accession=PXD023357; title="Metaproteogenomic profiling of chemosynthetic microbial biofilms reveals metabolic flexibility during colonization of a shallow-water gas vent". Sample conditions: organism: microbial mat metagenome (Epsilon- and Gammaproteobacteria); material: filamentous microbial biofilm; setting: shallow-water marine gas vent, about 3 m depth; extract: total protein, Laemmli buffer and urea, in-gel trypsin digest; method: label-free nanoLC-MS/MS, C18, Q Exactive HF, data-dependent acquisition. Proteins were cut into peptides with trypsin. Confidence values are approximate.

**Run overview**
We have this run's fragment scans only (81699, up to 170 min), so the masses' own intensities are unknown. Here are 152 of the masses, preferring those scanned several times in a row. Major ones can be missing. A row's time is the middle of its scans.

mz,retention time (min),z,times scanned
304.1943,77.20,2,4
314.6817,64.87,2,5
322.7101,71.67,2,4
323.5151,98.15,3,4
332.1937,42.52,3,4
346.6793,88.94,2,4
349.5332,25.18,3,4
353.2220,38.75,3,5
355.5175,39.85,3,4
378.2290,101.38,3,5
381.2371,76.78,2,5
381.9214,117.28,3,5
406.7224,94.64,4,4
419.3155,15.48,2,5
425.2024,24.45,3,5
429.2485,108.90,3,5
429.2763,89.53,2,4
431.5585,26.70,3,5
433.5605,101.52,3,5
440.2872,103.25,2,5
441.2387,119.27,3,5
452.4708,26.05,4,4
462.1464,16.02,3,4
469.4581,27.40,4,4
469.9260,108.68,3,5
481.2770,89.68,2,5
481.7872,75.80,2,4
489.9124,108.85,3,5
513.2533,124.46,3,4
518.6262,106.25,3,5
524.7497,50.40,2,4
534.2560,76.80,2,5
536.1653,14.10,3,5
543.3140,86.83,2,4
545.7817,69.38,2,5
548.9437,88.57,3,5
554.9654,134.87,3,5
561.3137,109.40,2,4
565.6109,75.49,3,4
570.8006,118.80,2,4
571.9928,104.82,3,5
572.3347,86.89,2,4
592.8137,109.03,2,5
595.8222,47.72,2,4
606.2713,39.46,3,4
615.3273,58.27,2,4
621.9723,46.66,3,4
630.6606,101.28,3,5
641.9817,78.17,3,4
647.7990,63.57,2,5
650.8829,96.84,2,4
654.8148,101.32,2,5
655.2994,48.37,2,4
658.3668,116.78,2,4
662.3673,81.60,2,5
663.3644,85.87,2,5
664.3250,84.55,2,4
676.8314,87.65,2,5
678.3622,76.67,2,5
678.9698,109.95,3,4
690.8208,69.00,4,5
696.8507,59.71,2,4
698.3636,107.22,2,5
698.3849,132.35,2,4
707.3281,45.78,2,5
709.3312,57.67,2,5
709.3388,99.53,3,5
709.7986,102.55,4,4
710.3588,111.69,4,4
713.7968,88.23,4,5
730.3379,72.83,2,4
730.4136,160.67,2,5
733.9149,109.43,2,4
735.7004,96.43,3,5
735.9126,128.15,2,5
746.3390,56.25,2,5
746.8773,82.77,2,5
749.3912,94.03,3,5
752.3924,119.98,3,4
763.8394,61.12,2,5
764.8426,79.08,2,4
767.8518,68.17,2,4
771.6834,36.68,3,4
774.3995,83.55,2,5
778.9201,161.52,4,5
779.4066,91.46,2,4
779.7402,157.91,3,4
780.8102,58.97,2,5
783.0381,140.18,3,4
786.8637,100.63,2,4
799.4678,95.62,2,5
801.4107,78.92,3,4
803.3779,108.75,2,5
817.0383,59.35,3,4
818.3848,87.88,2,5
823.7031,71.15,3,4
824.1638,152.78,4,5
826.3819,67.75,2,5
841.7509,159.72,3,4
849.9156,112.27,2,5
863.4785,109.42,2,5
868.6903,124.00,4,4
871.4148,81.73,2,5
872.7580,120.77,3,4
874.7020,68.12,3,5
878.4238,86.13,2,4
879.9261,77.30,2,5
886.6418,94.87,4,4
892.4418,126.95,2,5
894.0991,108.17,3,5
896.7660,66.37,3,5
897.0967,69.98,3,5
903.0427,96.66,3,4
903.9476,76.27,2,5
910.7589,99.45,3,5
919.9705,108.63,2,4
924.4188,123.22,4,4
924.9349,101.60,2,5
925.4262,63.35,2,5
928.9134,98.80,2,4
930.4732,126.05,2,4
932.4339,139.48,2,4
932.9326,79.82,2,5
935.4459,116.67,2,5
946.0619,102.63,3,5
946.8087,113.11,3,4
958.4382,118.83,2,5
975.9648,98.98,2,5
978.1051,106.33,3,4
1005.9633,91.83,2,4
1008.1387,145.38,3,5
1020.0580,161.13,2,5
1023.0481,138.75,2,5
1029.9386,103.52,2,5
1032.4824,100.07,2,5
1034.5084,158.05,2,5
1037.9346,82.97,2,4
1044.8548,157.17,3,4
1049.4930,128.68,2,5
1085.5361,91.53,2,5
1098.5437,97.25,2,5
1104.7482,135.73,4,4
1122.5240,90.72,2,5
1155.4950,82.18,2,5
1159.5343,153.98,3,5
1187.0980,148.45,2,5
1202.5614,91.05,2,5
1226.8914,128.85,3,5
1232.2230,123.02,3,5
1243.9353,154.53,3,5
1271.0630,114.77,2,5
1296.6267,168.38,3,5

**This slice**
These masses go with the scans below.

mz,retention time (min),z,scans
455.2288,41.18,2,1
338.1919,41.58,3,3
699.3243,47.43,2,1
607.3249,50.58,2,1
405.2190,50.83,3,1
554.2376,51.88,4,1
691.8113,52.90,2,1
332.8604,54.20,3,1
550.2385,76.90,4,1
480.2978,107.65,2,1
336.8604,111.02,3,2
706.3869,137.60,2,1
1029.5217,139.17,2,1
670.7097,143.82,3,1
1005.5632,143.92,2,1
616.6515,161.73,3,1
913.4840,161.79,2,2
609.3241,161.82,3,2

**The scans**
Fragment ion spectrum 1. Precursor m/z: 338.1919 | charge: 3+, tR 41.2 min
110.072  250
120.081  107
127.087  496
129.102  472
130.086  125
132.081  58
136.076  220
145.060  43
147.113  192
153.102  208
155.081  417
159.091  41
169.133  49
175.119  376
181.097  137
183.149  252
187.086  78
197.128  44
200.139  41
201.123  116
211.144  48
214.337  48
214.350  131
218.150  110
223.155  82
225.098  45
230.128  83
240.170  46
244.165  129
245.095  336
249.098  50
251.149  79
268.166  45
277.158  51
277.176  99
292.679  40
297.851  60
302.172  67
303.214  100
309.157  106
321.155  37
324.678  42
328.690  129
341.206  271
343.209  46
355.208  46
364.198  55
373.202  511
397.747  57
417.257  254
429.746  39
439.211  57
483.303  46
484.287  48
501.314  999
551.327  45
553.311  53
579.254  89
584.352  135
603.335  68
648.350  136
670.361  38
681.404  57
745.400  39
Possible identities:
#1 GPIPM[+15.9949]PTRK, 0.99
Identified fragments:
| m/z | ion |
|---|---|
| 127.087 | a2 |
| 129.102 | y1-H2O |
| 130.086 | y1-NH3 |
| 147.113 | y1 |
| 155.081 | b2 |
| 240.170 | a3 |
| 268.166 | b3 |
| 292.679 | y5-CH4SO++ |
| 303.214 | y2 |
| 324.678 | y5++ |
| 341.206 | y6-CH4SO++ |
| 355.208 | PTR internal |
| 364.198 | y6-H2O++ |
| 373.202 | y6++ |
| 397.747 | y7-CH4SO++ |
| 429.746 | y7++ |
| 483.303 | y4-H2O |
| 484.287 | y4-NH3 |
| 501.314 | y4 |
| 584.352 | y5-CH4SO |
| 648.350 | y5 |
| 681.404 | y6-CH4SO |
| 745.400 | y6 |

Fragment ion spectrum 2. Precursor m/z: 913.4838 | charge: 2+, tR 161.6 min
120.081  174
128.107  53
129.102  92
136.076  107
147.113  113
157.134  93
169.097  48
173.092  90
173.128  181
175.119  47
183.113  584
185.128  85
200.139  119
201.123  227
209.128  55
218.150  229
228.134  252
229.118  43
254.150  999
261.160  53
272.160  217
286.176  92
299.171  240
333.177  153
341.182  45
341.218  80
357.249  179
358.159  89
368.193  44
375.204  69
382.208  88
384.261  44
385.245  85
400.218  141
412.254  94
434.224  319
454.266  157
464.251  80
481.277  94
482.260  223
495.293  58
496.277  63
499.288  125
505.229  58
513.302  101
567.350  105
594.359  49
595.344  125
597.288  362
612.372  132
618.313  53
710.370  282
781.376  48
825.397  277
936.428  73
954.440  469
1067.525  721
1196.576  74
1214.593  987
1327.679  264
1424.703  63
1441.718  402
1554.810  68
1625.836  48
Possible identities:
#1 VTALNLFLEDLYTDAK, 0.99
Identified fragments:
| m/z | ion |
|---|---|
| 120.081 | F immonium |
| 129.102 | y1-H2O |
| 136.076 | Y immonium |
| 147.113 | y1 |
| 157.134 | AL-CO internal |
| 173.092 | TA internal |
| 173.128 | a2 |
| 183.113 | b2-H2O |
| 185.128 | AL internal |
| 200.139 | y2-H2O |
| 201.123 | b2 |
| 218.150 | y2 |
| 228.134 | LN internal |
| 229.118 | DL internal |
| 254.150 | b3-H2O |
| 261.160 | LF internal |
| 272.160 | b3 |
| 286.176 | TAL internal |
| 299.171 | ALN internal |
| 333.177 | y3 |
| 341.218 | LNL internal |
| 357.249 | a4 |
| 358.159 | LED internal |
| 375.204 | NLF internal |
| 385.245 | b4 |
| 400.218 | TALN internal |
| 412.254 | ALNL internal |
| 434.224 | y4 |
| 481.277 | b5-H2O |
| 482.260 | b5-NH3 |
| 499.288 | b5 |
| 505.229 | FLED internal |
| 594.359 | b6-H2O |
| 595.344 | b6-NH3 |
| 597.288 | y5 |
| 612.372 | b6 |
| 710.370 | y6 |
| 825.397 | y7 |
| 936.428 | y8-H2O |
| 954.440 | y8 |
| 1067.525 | y9 |
| 1196.576 | y10-H2O |
| 1214.593 | y10 |
| 1327.679 | y11 |
| 1424.703 | y12-NH3 |
| 1441.718 | y12 |
| 1554.810 | y13 |
| 1625.836 | y14 |

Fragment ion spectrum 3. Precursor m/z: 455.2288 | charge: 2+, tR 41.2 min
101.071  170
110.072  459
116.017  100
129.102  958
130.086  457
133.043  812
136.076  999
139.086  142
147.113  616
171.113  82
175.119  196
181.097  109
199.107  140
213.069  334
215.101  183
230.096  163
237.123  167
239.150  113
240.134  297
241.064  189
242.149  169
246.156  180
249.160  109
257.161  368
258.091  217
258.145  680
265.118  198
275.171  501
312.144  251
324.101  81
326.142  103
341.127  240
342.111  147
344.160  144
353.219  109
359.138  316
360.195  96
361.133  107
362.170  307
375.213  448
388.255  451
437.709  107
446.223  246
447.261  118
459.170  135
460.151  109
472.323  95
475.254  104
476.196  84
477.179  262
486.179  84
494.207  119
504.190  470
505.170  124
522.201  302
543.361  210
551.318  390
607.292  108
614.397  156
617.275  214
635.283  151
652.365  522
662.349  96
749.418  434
Possible identities:
#1 C[+57.0215]PTYIQK, 0.99
Identified fragments:
| m/z | ion |
|---|---|
| 101.071 | Q immonium |
| 129.102 | y1-H2O |
| 130.086 | y1-NH3 |
| 133.043 | a1 |
| 136.076 | Y immonium |
| 147.113 | y1 |
| 171.113 | PT-CO internal |
| 181.097 | PT-H2O internal |
| 199.107 | PT internal |
| 230.096 | a2 |
| 237.123 | TY-CO internal |
| 242.149 | IQ internal |
| 257.161 | y2-H2O |
| 258.091 | b2 |
| 258.145 | y2-NH3 |
| 265.118 | TY internal |
| 275.171 | y2 |
| 341.127 | b3-H2O |
| 344.160 | PTY-H2O internal |
| 359.138 | b3 |
| 362.170 | PTY internal |
| 375.213 | y6++ |
| 388.255 | y3 |
| 446.223 | precursor-H2O++ |
| 475.254 | PTYI internal |
| 494.207 | a4 |
| 504.190 | b4-H2O |
| 522.201 | b4 |
| 551.318 | y4 |
| 607.292 | a5 |
| 617.275 | b5-H2O |
| 635.283 | b5 |
| 652.365 | y5 |
| 749.418 | y6 |

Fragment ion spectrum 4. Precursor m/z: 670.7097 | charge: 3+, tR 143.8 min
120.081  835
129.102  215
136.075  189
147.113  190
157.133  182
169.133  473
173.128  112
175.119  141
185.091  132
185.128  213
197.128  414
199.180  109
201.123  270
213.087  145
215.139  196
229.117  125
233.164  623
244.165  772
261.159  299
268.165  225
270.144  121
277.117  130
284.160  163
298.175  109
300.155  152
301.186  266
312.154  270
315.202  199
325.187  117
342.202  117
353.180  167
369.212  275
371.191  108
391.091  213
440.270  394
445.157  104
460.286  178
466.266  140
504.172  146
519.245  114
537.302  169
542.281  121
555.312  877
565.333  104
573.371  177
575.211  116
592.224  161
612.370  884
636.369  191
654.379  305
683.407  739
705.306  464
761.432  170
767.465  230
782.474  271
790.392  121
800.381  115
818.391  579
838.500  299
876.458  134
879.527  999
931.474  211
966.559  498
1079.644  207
Possible identities:
#1 IFEEADLILSPVAPTVAPK, 0.99
Identified fragments:
| m/z | ion |
|---|---|
| 120.081 | F immonium |
| 129.102 | y1-H2O |
| 147.113 | y1 |
| 169.133 | PV-CO internal |
| 173.128 | LS-CO internal |
| 185.091 | SP internal |
| 197.128 | PV internal |
| 201.123 | LS internal |
| 229.117 | DL internal |
| 233.164 | a2 |
| 244.165 | y2 |
| 261.159 | b2 |
| 268.165 | PVA internal |
| 270.144 | APT internal |
| 277.117 | FE internal |
| 284.160 | SPV internal |
| 298.175 | y3-NH3 |
| 300.155 | ADL internal |
| 315.202 | y3 |
| 342.202 | DLI internal |
| 369.212 | VAPT internal |
| 440.270 | y9++ |
| 445.157 | EEAD internal |
| 466.266 | PVAPT internal |
| 519.245 | b4 |
| 565.333 | PVAPTV internal |
| 612.370 | y6 |
| 683.407 | y7 |
| 705.306 | b6 |
| 782.474 | y8 |
| 790.392 | a7 |
| 800.381 | b7-H2O |
| 818.391 | b7 |
| 879.527 | y9 |
| 931.474 | b8 |
| 966.559 | y10 |
| 1079.644 | y11 |

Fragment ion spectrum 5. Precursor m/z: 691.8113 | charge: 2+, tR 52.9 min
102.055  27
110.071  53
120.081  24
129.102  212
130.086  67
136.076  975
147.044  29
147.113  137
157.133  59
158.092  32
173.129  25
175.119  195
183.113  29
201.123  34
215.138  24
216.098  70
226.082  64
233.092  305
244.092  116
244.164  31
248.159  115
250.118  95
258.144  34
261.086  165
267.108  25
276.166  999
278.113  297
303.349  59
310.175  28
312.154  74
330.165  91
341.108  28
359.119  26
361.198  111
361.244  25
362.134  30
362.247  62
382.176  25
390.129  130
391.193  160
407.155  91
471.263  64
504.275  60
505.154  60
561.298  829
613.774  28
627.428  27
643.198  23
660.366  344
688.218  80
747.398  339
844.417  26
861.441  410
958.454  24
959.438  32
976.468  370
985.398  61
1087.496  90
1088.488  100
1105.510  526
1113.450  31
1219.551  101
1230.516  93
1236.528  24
Possible identities:
#1 YNEDNSVGLDTR, 0.99
Identified fragments:
| m/z | ion |
|---|---|
| 102.055 | E immonium |
| 136.076 | Y immonium |
| 158.092 | y1-NH3 |
| 175.119 | y1 |
| 216.098 | NE-CO internal |
| 226.082 | NE-H2O internal |
| 244.092 | NE internal |
| 250.118 | a2 |
| 261.086 | b2-NH3 |
| 276.166 | y2 |
| 278.113 | b2 |
| 312.154 | LDT-H2O internal |
| 330.165 | LDT internal |
| 341.108 | NED-H2O internal |
| 359.119 | NED internal |
| 390.129 | b3-NH3 |
| 391.193 | y3 |
| 407.155 | b3 |
| 504.275 | y4 |
| 505.154 | b4-NH3 |
| 561.298 | y5 |
| 660.366 | y6 |
| 747.398 | y7 |
| 844.417 | y8-NH3 |
| 861.441 | y8 |
| 958.454 | y9-H2O |
| 959.438 | y9-NH3 |
| 976.468 | y9 |
| 1087.496 | y10-H2O |
| 1088.488 | y10-NH3 |
| 1105.510 | y10 |
| 1219.551 | y11 |

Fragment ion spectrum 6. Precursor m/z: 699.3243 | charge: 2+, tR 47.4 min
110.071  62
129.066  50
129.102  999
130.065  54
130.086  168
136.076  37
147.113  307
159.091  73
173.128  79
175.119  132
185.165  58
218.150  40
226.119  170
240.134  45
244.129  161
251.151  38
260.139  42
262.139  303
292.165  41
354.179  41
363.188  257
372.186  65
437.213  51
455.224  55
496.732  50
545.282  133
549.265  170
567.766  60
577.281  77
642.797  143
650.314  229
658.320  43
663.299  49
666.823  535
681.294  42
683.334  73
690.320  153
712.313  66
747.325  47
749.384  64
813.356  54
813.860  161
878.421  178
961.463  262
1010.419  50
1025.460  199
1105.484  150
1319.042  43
Possible identities:
#1 AGDKM[+15.9949]EVTWTDK with an M+1 precursor, 0.99
Identified fragments:
| m/z | ion |
|---|---|
| 129.066 | b2 |
| 129.102 | y1-H2O |
| 130.086 | y1-NH3 |
| 147.113 | y1 |
| 159.091 | W immonium |
| 244.129 | y2-H2O |
| 262.139 | y2 |
| 354.179 | b4-H2O |
| 363.188 | y3 |
| 372.186 | b4 |
| 455.224 | b5-CH4SO |
| 545.282 | y9-CH4SO++ |
| 549.265 | y4 |
| 577.281 | y9++ |
| 650.314 | y5 |
| 663.299 | y11++ |
| 666.823 | precursor-CH4SO++ |
| 683.334 | b7-CH4SO |
| 747.325 | b7 |
| 749.384 | y6 |
| 878.421 | y7 |
| 961.463 | y8-CH4SO |
| 1025.460 | y8 |

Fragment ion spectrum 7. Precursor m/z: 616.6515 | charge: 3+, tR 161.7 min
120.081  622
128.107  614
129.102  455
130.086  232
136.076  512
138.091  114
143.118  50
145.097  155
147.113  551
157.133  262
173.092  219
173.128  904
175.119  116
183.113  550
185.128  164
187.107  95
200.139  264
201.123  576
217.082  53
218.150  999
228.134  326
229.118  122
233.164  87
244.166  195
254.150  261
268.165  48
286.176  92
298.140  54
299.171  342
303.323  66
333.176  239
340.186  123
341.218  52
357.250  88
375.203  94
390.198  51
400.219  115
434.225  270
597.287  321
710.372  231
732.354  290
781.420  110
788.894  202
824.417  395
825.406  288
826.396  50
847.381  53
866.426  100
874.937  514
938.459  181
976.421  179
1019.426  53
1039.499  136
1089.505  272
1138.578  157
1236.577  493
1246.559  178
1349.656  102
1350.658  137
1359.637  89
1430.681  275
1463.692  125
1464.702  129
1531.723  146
Relative to scan 2, this peptide measures about 21.98 Da heavier. Recurring here: scan 2's b2, y1, y2, y3, y4, y5, y6 and y7. Moved by the same mass: scan 2's y8 to 976.421, y9 to 1089.505, y10 to 1236.577, y11 to 1349.656, y12 to 1463.692.
Possible identities:
#1 VTALNLFLEDLYTDAK + a sodium ion in place of a proton (+21.982 Da) (site open), 0.90
Identified fragments:
| m/z | ion |
|---|---|
| 120.081 | F immonium |
| 129.102 | y1-H2O |
| 130.086 | y1-NH3 |
| 136.076 | Y immonium |
| 145.097 | TA-CO internal |
| 147.113 | y1 |
| 157.133 | AL-CO internal |
| 173.092 | TA internal |
| 173.128 | a2 |
| 183.113 | b2-H2O |
| 185.128 | AL internal |
| 200.139 | y2-H2O |
| 201.123 | b2 |
| 217.082 | TD internal |
| 218.150 | y2 |
| 228.134 | LN internal |
| 229.118 | DL internal |
| 244.166 | a3 |
| 254.150 | b3-H2O |
| 268.165 | TAL-H2O internal |
| 286.176 | TAL internal |
| 299.171 | ALN internal |
| 333.176 | y3 |
| 341.218 | LNL internal |
| 375.203 | NLF internal |
| 400.219 | TALN internal |
| 434.225 | y4 |
| 597.287 | y5 |
| 710.372 | y6 |
| 732.354 | y12++ |
| 788.894 | y13++ |
| 824.417 | y14++ |
| 825.406 | y7 |
| 866.426 | y15-NH3++ |
| 874.937 | y15++ |
| 976.421 | y8 |
| 1089.505 | y9 |
| 1138.578 | b10 |
| 1236.577 | y10 |
| 1349.656 | y11 |
| 1350.658 | y11 isotope |
| 1463.692 | y12 |
| 1464.702 | y12 isotope |

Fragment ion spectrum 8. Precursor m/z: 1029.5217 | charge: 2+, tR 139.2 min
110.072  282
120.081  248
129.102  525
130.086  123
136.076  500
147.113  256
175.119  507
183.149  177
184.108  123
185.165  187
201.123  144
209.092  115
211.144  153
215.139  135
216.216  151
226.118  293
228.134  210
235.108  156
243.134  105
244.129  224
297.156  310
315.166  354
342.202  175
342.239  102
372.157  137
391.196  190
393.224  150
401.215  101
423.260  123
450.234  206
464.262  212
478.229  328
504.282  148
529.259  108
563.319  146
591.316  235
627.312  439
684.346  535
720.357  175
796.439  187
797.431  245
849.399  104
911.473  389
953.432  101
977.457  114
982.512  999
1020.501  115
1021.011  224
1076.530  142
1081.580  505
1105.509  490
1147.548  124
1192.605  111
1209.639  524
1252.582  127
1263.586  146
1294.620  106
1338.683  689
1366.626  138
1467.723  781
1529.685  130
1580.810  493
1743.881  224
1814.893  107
Possible identities:
#1 DKAYIEEQVANLGYAFAR, 0.99
Identified fragments:
| m/z | ion |
|---|---|
| 120.081 | F immonium |
| 136.076 | Y immonium |
| 175.119 | y1 |
| 215.139 | IE-CO internal |
| 226.118 | b2-H2O |
| 228.134 | QV internal |
| 235.108 | AY internal |
| 243.134 | IE internal |
| 244.129 | b2 |
| 297.156 | b3-H2O |
| 315.166 | b3 |
| 393.224 | y3 |
| 450.234 | a4 |
| 464.262 | y4 |
| 478.229 | b4 |
| 563.319 | a5 |
| 591.316 | b5 |
| 684.346 | y6 |
| 720.357 | b6 |
| 797.431 | y7 |
| 849.399 | b7 |
| 911.473 | y8 |
| 977.457 | b8 |
| 982.512 | y9 |
| 1021.011 | precursor-NH3++ |
| 1076.530 | b9 |
| 1081.580 | y10 |
| 1192.605 | y11-NH3 |
| 1209.639 | y11 |
| 1338.683 | y12 |
| 1467.723 | y13 |
| 1580.810 | y14 |
| 1743.881 | y15 |
| 1814.893 | y16 |

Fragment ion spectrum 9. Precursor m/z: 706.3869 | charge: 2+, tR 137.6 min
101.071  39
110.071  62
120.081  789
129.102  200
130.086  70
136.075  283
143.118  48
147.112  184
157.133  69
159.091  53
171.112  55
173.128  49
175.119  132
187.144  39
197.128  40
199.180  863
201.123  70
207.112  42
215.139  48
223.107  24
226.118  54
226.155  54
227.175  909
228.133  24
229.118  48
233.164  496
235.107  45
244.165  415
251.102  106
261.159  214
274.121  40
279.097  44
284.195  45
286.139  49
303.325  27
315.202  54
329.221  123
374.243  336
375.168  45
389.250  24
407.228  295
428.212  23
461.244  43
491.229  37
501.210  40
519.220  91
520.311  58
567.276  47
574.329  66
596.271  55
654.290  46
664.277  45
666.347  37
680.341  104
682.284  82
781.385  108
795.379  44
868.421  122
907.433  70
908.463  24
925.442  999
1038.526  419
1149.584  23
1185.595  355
Possible identities:
#1 LLFLGSTC[+57.0215]IYPK, 0.99
Identified fragments:
| m/z | ion |
|---|---|
| 120.081 | F immonium |
| 129.102 | y1-H2O |
| 130.086 | y1-NH3 |
| 136.075 | Y immonium |
| 143.118 | LG-CO internal |
| 147.112 | y1 |
| 171.112 | LG internal |
| 199.180 | a2 |
| 226.155 | y2-H2O |
| 227.175 | b2 |
| 233.164 | LF-CO internal |
| 244.165 | y2 |
| 261.159 | LF internal |
| 274.121 | C[+57.0215]I internal |
| 374.243 | b3 |
| 375.168 | TC[+57.0215]I internal |
| 407.228 | y3 |
| 520.311 | y4 |
| 680.341 | y5 |
| 781.385 | y6 |
| 868.421 | y7 |
| 907.433 | y8-H2O |
| 925.442 | y8 |
| 1038.526 | y9 |
| 1185.595 | y10 |

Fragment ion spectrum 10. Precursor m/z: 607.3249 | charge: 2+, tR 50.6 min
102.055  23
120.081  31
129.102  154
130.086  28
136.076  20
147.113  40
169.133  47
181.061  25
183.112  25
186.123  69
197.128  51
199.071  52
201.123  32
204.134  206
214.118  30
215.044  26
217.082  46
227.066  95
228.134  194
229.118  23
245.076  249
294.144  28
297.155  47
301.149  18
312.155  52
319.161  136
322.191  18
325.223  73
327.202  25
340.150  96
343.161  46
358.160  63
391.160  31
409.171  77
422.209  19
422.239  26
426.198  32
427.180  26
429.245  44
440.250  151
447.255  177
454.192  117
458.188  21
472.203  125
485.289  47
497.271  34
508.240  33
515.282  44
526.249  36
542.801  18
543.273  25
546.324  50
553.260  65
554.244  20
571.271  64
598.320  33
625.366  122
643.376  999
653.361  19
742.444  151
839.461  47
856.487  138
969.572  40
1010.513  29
Possible identities:
#1 EDLNVPVKDGK, 0.99
Identified fragments:
| m/z | ion |
|---|---|
| 102.055 | a1 |
| 129.102 | y1-H2O |
| 130.086 | y1-NH3 |
| 147.113 | y1 |
| 169.133 | VP-CO internal |
| 186.123 | y2-H2O |
| 197.128 | VP internal |
| 201.123 | DL-CO internal |
| 204.134 | y2 |
| 214.118 | NV internal |
| 217.082 | a2 |
| 227.066 | b2-H2O |
| 228.134 | LN internal |
| 229.118 | DL internal |
| 245.076 | b2 |
| 301.149 | y3-H2O |
| 319.161 | y3 |
| 322.191 | y6++ |
| 325.223 | PVK internal |
| 327.202 | LNV internal |
| 340.150 | b3-H2O |
| 343.161 | DLN internal |
| 358.160 | b3 |
| 429.245 | y4-H2O |
| 440.250 | PVKD internal |
| 447.255 | y4 |
| 454.192 | b4-H2O |
| 472.203 | b4 |
| 485.289 | y9++ |
| 497.271 | PVKDG internal |
| 542.801 | y10++ |
| 543.273 | a5 |
| 546.324 | y5 |
| 553.260 | b5-H2O |
| 554.244 | b5-NH3 |
| 571.271 | b5 |
| 598.320 | precursor-H2O++ |
| 625.366 | y6-H2O |
| 643.376 | y6 |
| 742.444 | y7 |
| 839.461 | y8-NH3 |
| 856.487 | y8 |
| 969.572 | y9 |
| 1010.513 | b9 |

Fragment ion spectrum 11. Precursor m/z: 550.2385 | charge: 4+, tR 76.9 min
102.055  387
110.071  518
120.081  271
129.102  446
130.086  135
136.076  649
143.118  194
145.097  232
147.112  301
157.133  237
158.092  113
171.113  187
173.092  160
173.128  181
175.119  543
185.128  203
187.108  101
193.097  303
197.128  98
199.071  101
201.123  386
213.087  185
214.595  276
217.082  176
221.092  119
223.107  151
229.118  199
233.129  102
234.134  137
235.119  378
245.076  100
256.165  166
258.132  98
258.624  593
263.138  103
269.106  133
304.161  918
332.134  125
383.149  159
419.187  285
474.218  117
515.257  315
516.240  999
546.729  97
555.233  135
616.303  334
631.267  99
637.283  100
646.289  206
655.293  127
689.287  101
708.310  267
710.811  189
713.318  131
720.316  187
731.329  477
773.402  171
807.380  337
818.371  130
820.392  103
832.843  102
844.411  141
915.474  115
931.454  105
Possible identities:
#1 HPDIEDMRDISEEDPDER, 0.90
Identified fragments:
| m/z | ion |
|---|---|
| 102.055 | E immonium |
| 110.071 | H immonium |
| 158.092 | y1-NH3 |
| 175.119 | y1 |
| 235.119 | b2 |
| 258.624 | y4++ |
| 304.161 | y2 |
| 332.134 | b3-H2O |
| 419.187 | y3 |
| 516.240 | y4 |
| 555.233 | b9++ |
| 631.267 | y5 |
| 646.289 | b11-H2O++ |
| 655.293 | b11++ |
| 689.287 | b6-H2O |
| 710.811 | b12-H2O++ |
| 832.843 | b14-H2O++ |

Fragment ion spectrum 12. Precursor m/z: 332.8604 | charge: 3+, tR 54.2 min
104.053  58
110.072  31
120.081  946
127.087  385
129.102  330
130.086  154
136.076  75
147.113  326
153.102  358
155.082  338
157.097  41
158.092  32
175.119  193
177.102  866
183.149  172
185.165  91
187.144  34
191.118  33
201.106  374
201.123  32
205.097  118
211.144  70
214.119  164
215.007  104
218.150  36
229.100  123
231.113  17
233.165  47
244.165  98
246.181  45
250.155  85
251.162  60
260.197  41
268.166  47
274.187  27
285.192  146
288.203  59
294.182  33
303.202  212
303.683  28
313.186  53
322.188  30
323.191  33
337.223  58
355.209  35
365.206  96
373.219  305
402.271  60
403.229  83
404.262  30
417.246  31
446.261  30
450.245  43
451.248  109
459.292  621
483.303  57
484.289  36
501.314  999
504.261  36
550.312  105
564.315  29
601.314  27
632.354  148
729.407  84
Compared with scan 1, this peptide measures about 15.99 Da lighter. Shared peaks include that scan's b2, b3, y1 and y4. Moved by the same mass, divided by the ion's charge: scan 1's y5 to 632.354, y6 to 729.407, y6++ to 365.206.
Possible identities:
#1 GPIPMPTRK, 0.99
Identified fragments:
| m/z | ion |
|---|---|
| 104.053 | M immonium |
| 127.087 | a2 |
| 129.102 | y1-H2O |
| 130.086 | y1-NH3 |
| 147.113 | y1 |
| 155.082 | b2 |
| 250.155 | b3-H2O |
| 251.162 | y4++ |
| 268.166 | b3 |
| 355.209 | PTR internal |
| 365.206 | y6++ |
| 404.262 | y3 |
| 483.303 | y4-H2O |
| 484.289 | y4-NH3 |
| 501.314 | y4 |
| 632.354 | y5 |
| 729.407 | y6 |

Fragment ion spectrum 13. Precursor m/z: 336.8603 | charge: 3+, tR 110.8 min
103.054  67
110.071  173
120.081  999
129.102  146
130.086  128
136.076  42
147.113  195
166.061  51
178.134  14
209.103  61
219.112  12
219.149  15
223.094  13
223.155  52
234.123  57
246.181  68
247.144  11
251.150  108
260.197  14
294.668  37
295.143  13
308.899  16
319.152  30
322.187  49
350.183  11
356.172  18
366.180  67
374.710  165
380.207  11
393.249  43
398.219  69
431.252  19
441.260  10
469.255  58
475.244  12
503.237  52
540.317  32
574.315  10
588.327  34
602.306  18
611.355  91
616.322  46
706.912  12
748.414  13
Possible identities:
#1 FLHAFFVK, 0.99
Identified fragments:
| m/z | ion |
|---|---|
| 110.071 | H immonium |
| 120.081 | F immonium |
| 129.102 | y1-H2O |
| 130.086 | y1-NH3 |
| 147.113 | y1 |
| 209.103 | HA internal |
| 219.112 | AF internal |
| 219.149 | FV-CO internal |
| 223.155 | LH-CO internal |
| 246.181 | y2 |
| 247.144 | FV internal |
| 251.150 | LH internal |
| 295.143 | FF internal |
| 322.187 | LHA internal |
| 356.172 | HAF internal |
| 366.180 | AFF internal |
| 374.710 | y6++ |
| 380.207 | b3-H2O |
| 393.249 | y3 |
| 398.219 | b3 |
| 431.252 | y7++ |
| 441.260 | a4 |
| 469.255 | b4 |
| 503.237 | HAFF internal |
| 540.317 | y4 |
| 588.327 | a5 |
| 611.355 | y5 |
| 616.322 | b5 |
| 748.414 | y6 |

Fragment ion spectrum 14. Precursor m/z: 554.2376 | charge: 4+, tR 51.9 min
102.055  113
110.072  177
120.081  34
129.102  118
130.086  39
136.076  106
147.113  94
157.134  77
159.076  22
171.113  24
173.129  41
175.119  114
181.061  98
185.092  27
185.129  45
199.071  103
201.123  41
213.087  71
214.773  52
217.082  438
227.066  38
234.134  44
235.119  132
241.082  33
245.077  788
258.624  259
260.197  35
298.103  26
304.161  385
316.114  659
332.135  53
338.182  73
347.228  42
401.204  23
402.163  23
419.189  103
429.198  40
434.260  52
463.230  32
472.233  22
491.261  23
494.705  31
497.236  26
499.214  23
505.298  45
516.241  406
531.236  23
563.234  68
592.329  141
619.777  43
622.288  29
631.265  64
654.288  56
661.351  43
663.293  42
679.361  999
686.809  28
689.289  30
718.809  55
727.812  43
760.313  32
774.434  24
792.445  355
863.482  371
Compared with scan 11, the neutral mass is about 16.00 Da heavier. Shared peaks include scan 11's b2, y1, y2, y3, y4, y4++ and y5. Moved by the same mass, divided by the ion's charge: that scan's b9++ to 563.234, b11++ to 663.293.
Possible identities:
#1 HPDIEDM[+15.9949]RDISEEDPDER, 0.99
Identified fragments:
| m/z | ion |
|---|---|
| 102.055 | E immonium |
| 110.072 | H immonium |
| 175.119 | y1 |
| 235.119 | b2 |
| 258.624 | y4++ |
| 304.161 | y2 |
| 332.135 | b3-H2O |
| 402.163 | y3-NH3 |
| 419.189 | y3 |
| 463.230 | b4 |
| 499.214 | y4-NH3 |
| 516.241 | y4 |
| 563.234 | b9++ |
| 619.777 | b10++ |
| 631.265 | y5 |
| 654.288 | b11-H2O++ |
| 663.293 | b11++ |
| 689.289 | b6-H2O |
| 718.809 | b12-H2O++ |
| 727.812 | b12++ |
| 760.313 | y6 |

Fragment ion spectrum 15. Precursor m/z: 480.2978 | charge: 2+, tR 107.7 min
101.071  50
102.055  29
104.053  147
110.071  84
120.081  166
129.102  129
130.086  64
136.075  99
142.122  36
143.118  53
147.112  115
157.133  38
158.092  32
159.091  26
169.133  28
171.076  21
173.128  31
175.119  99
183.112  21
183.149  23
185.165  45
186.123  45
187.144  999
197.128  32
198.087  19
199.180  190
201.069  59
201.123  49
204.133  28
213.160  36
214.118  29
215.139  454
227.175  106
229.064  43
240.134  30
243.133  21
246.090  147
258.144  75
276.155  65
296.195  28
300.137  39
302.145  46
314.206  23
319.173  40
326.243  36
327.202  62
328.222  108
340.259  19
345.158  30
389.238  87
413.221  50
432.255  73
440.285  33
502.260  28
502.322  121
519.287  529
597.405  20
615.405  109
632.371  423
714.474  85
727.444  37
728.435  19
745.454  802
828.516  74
Possible identities:
#1 TILISLSGR, 0.70
#2 TIIISLSGR, 0.25
Identified fragments (best match):
| m/z | ion |
|---|---|
| 158.092 | y1-NH3 |
| 173.128 | IS-CO internal |
| 175.119 | y1 |
| 183.112 | IS-H2O internal |
| 187.144 | a2 |
| 197.128 | b2-H2O |
| 199.180 | IL-CO internal |
| 201.123 | IS internal |
| 215.139 | b2 |
| 227.175 | IL internal |
| 240.134 | LSG-H2O internal |
| 258.144 | LSG internal |
| 296.195 | LIS-H2O internal |
| 302.145 | y3-NH3 |
| 314.206 | LIS internal |
| 319.173 | y3 |
| 328.222 | b3 |
| 340.259 | ILI internal |
| 432.255 | y4 |
| 502.260 | y5-NH3 |
| 519.287 | y5 |
| 632.371 | y6 |
| 727.444 | y7-H2O |
| 728.435 | y7-NH3 |
| 745.454 | y7 |

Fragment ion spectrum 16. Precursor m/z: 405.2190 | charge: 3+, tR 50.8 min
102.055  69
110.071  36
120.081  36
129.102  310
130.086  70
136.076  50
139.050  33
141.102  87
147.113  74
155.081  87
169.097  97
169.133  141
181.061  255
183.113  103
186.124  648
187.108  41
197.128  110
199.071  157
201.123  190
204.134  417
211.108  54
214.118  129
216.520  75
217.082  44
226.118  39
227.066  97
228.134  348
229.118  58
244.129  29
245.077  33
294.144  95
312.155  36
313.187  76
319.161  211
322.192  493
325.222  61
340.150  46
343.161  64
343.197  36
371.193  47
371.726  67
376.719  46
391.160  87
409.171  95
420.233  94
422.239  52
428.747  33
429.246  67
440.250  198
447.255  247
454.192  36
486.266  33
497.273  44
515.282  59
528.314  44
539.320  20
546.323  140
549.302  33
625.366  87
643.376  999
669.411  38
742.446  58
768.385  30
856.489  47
The same neutral mass as scan 10, at another charge and at about the same time. The peaks in common include that scan's y2, y3, y4, y5, y6, y6++, y7 and y8.
Possible identities:
#1 EDLNVPVKDGK, 0.99
Identified fragments:
| m/z | ion |
|---|---|
| 102.055 | a1 |
| 129.102 | y1-H2O |
| 130.086 | y1-NH3 |
| 147.113 | y1 |
| 169.133 | VP-CO internal |
| 186.124 | y2-H2O |
| 187.108 | y2-NH3 |
| 197.128 | VP internal |
| 201.123 | DL-CO internal |
| 204.134 | y2 |
| 214.118 | NV internal |
| 217.082 | a2 |
| 227.066 | b2-H2O |
| 228.134 | LN internal |
| 229.118 | DL internal |
| 244.129 | KD internal |
| 245.077 | b2 |
| 313.187 | y6-H2O++ |
| 319.161 | y3 |
| 322.192 | y6++ |
| 325.222 | PVK internal |
| 340.150 | b3-H2O |
| 343.161 | DLN internal |
| 343.197 | VKD internal |
| 371.726 | y7++ |
| 420.233 | y8-NH3++ |
| 428.747 | y8++ |
| 429.246 | y4-H2O |
| 440.250 | PVKD internal |
| 447.255 | y4 |
| 454.192 | b4-H2O |
| 497.273 | PVKDG internal |
| 528.314 | y5-H2O |
| 546.323 | y5 |
| 625.366 | y6-H2O |
| 643.376 | y6 |
| 742.446 | y7 |
| 856.489 | y8 |

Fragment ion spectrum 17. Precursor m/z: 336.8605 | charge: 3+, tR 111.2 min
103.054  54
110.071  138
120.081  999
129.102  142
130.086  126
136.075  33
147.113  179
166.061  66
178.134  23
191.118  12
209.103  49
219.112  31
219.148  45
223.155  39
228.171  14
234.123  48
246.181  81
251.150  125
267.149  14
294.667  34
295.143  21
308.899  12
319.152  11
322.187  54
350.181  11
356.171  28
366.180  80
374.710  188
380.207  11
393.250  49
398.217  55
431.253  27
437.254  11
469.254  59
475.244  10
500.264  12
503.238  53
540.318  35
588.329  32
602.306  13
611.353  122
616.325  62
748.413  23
The same precursor as scan 13 and at about the same time. Shared peaks include that scan's y1, y2, y3, y4, y5, y6, y6++ and y7++.
Possible identities:
#1 FLHAFFVK, 0.99
Identified fragments:
| m/z | ion |
|---|---|
| 110.071 | H immonium |
| 120.081 | F immonium |
| 129.102 | y1-H2O |
| 130.086 | y1-NH3 |
| 147.113 | y1 |
| 191.118 | AF-CO internal |
| 209.103 | HA internal |
| 219.112 | AF internal |
| 223.155 | LH-CO internal |
| 228.171 | y2-H2O |
| 246.181 | y2 |
| 251.150 | LH internal |
| 267.149 | FF-CO internal |
| 295.143 | FF internal |
| 322.187 | LHA internal |
| 356.171 | HAF internal |
| 366.180 | AFF internal |
| 374.710 | y6++ |
| 380.207 | b3-H2O |
| 393.250 | y3 |
| 398.217 | b3 |
| 431.253 | y7++ |
| 469.254 | b4 |
| 503.238 | HAFF internal |
| 540.318 | y4 |
| 588.329 | a5 |
| 611.353 | y5 |
| 616.325 | b5 |
| 748.413 | y6 |

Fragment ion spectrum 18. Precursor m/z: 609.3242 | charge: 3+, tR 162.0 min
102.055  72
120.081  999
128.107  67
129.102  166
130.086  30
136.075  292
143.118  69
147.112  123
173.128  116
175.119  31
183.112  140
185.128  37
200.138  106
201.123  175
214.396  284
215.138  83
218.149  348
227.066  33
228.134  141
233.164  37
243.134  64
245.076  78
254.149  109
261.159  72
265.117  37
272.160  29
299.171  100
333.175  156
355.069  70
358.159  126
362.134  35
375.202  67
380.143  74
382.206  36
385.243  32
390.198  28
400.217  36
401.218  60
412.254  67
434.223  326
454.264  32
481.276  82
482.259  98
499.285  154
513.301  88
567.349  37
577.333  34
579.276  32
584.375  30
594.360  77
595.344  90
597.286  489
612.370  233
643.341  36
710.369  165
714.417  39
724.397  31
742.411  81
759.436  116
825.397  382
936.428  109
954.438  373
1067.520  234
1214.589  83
The same neutral mass as scan 2, at another charge and at about the same time. Recurring here: scan 2's y3, y4, y5, y6, y7, y8, y9 and y10.
Possible identities:
#1 VTALNLFLEDLYTDAK, 0.99
Identified fragments:
| m/z | ion |
|---|---|
| 102.055 | E immonium |
| 120.081 | F immonium |
| 129.102 | y1-H2O |
| 130.086 | y1-NH3 |
| 136.075 | Y immonium |
| 147.112 | y1 |
| 173.128 | a2 |
| 183.112 | b2-H2O |
| 185.128 | AL internal |
| 200.138 | y2-H2O |
| 201.123 | b2 |
| 215.138 | LE-CO internal |
| 218.149 | y2 |
| 227.066 | ED-H2O internal |
| 228.134 | LN internal |
| 233.164 | LF-CO internal |
| 243.134 | LE internal |
| 245.076 | ED internal |
| 254.149 | b3-H2O |
| 261.159 | LF internal |
| 265.117 | YT internal |
| 272.160 | b3 |
| 299.171 | ALN internal |
| 333.175 | y3 |
| 358.159 | LED internal |
| 362.134 | YTD-H2O internal |
| 375.202 | NLF internal |
| 380.143 | YTD internal |
| 385.243 | b4 |
| 390.198 | FLE internal |
| 400.217 | TALN internal |
| 412.254 | ALNL internal |
| 434.223 | y4 |
| 481.276 | b5-H2O |
| 482.259 | b5-NH3 |
| 499.285 | b5 |
| 579.276 | y5-H2O |
| 584.375 | a6 |
| 594.360 | b6-H2O |
| 595.344 | b6-NH3 |
| 597.286 | y5 |
| 612.370 | b6 |
| 710.369 | y6 |
| 742.411 | b7-NH3 |
| 759.436 | b7 |
| 825.397 | y7 |
| 936.428 | y8-H2O |
| 954.438 | y8 |
| 1067.520 | y9 |
| 1214.589 | y10 |

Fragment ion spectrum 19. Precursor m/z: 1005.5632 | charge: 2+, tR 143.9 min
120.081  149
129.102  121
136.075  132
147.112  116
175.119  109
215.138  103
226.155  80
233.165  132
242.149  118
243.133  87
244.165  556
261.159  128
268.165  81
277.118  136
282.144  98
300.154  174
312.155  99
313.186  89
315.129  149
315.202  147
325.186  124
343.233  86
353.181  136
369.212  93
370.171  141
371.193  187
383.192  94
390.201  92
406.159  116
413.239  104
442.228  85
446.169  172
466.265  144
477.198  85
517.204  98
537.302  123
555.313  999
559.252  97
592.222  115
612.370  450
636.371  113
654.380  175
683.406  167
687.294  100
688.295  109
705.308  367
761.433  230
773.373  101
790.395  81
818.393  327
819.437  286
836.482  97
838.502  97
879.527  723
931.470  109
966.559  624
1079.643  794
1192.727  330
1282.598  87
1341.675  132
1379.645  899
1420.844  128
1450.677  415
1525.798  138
Same neutral mass as scan 4, at another charge and at about the same time. Recurring here: scan 4's y1, y2, y3, y6, y7, y9, y10 and y11.
Possible identities:
#1 IFEEADLILSPVAPTVAPK, 0.99
Identified fragments:
| m/z | ion |
|---|---|
| 120.081 | F immonium |
| 129.102 | y1-H2O |
| 147.112 | y1 |
| 226.155 | y2-H2O |
| 233.165 | a2 |
| 244.165 | y2 |
| 261.159 | b2 |
| 268.165 | PVA internal |
| 277.118 | FE internal |
| 300.154 | ADL internal |
| 315.202 | y3 |
| 369.212 | VAPT internal |
| 390.201 | b3 |
| 406.159 | FEE internal |
| 413.239 | ADLI internal |
| 466.265 | PVAPT internal |
| 477.198 | FEEA internal |
| 612.370 | y6 |
| 683.406 | y7 |
| 687.294 | b6-H2O |
| 705.308 | b6 |
| 790.395 | a7 |
| 818.393 | b7 |
| 879.527 | y9 |
| 931.470 | b8 |
| 966.559 | y10 |
| 1079.643 | y11 |
| 1192.727 | y12 |
| 1420.844 | y14 |

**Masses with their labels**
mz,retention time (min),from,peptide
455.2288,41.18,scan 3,C[+57.0215]PTYIQK
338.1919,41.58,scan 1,GPIPM[+15.9949]PTRK
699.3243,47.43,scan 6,AGDKM[+15.9949]EVTWTDK with an M+1 precursor
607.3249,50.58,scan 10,EDLNVPVKDGK
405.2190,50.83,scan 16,EDLNVPVKDGK
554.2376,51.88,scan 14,HPDIEDM[+15.9949]RDISEEDPDER
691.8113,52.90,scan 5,YNEDNSVGLDTR
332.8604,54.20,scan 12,GPIPMPTRK
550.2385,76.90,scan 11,HPDIEDMRDISEEDPDER
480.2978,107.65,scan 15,TILISLSGR (I or L uncertain)
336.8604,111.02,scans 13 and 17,FLHAFFVK
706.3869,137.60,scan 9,LLFLGSTC[+57.0215]IYPK
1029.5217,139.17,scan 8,DKAYIEEQVANLGYAFAR
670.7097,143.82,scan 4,IFEEADLILSPVAPTVAPK
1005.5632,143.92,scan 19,IFEEADLILSPVAPTVAPK
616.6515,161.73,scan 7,"VTALNLFLEDLYTDAK and a sodium ion in place of a proton (+21.982 Da), position not fixed by the fragments"
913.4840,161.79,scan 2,VTALNLFLEDLYTDAK
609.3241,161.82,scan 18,VTALNLFLEDLYTDAK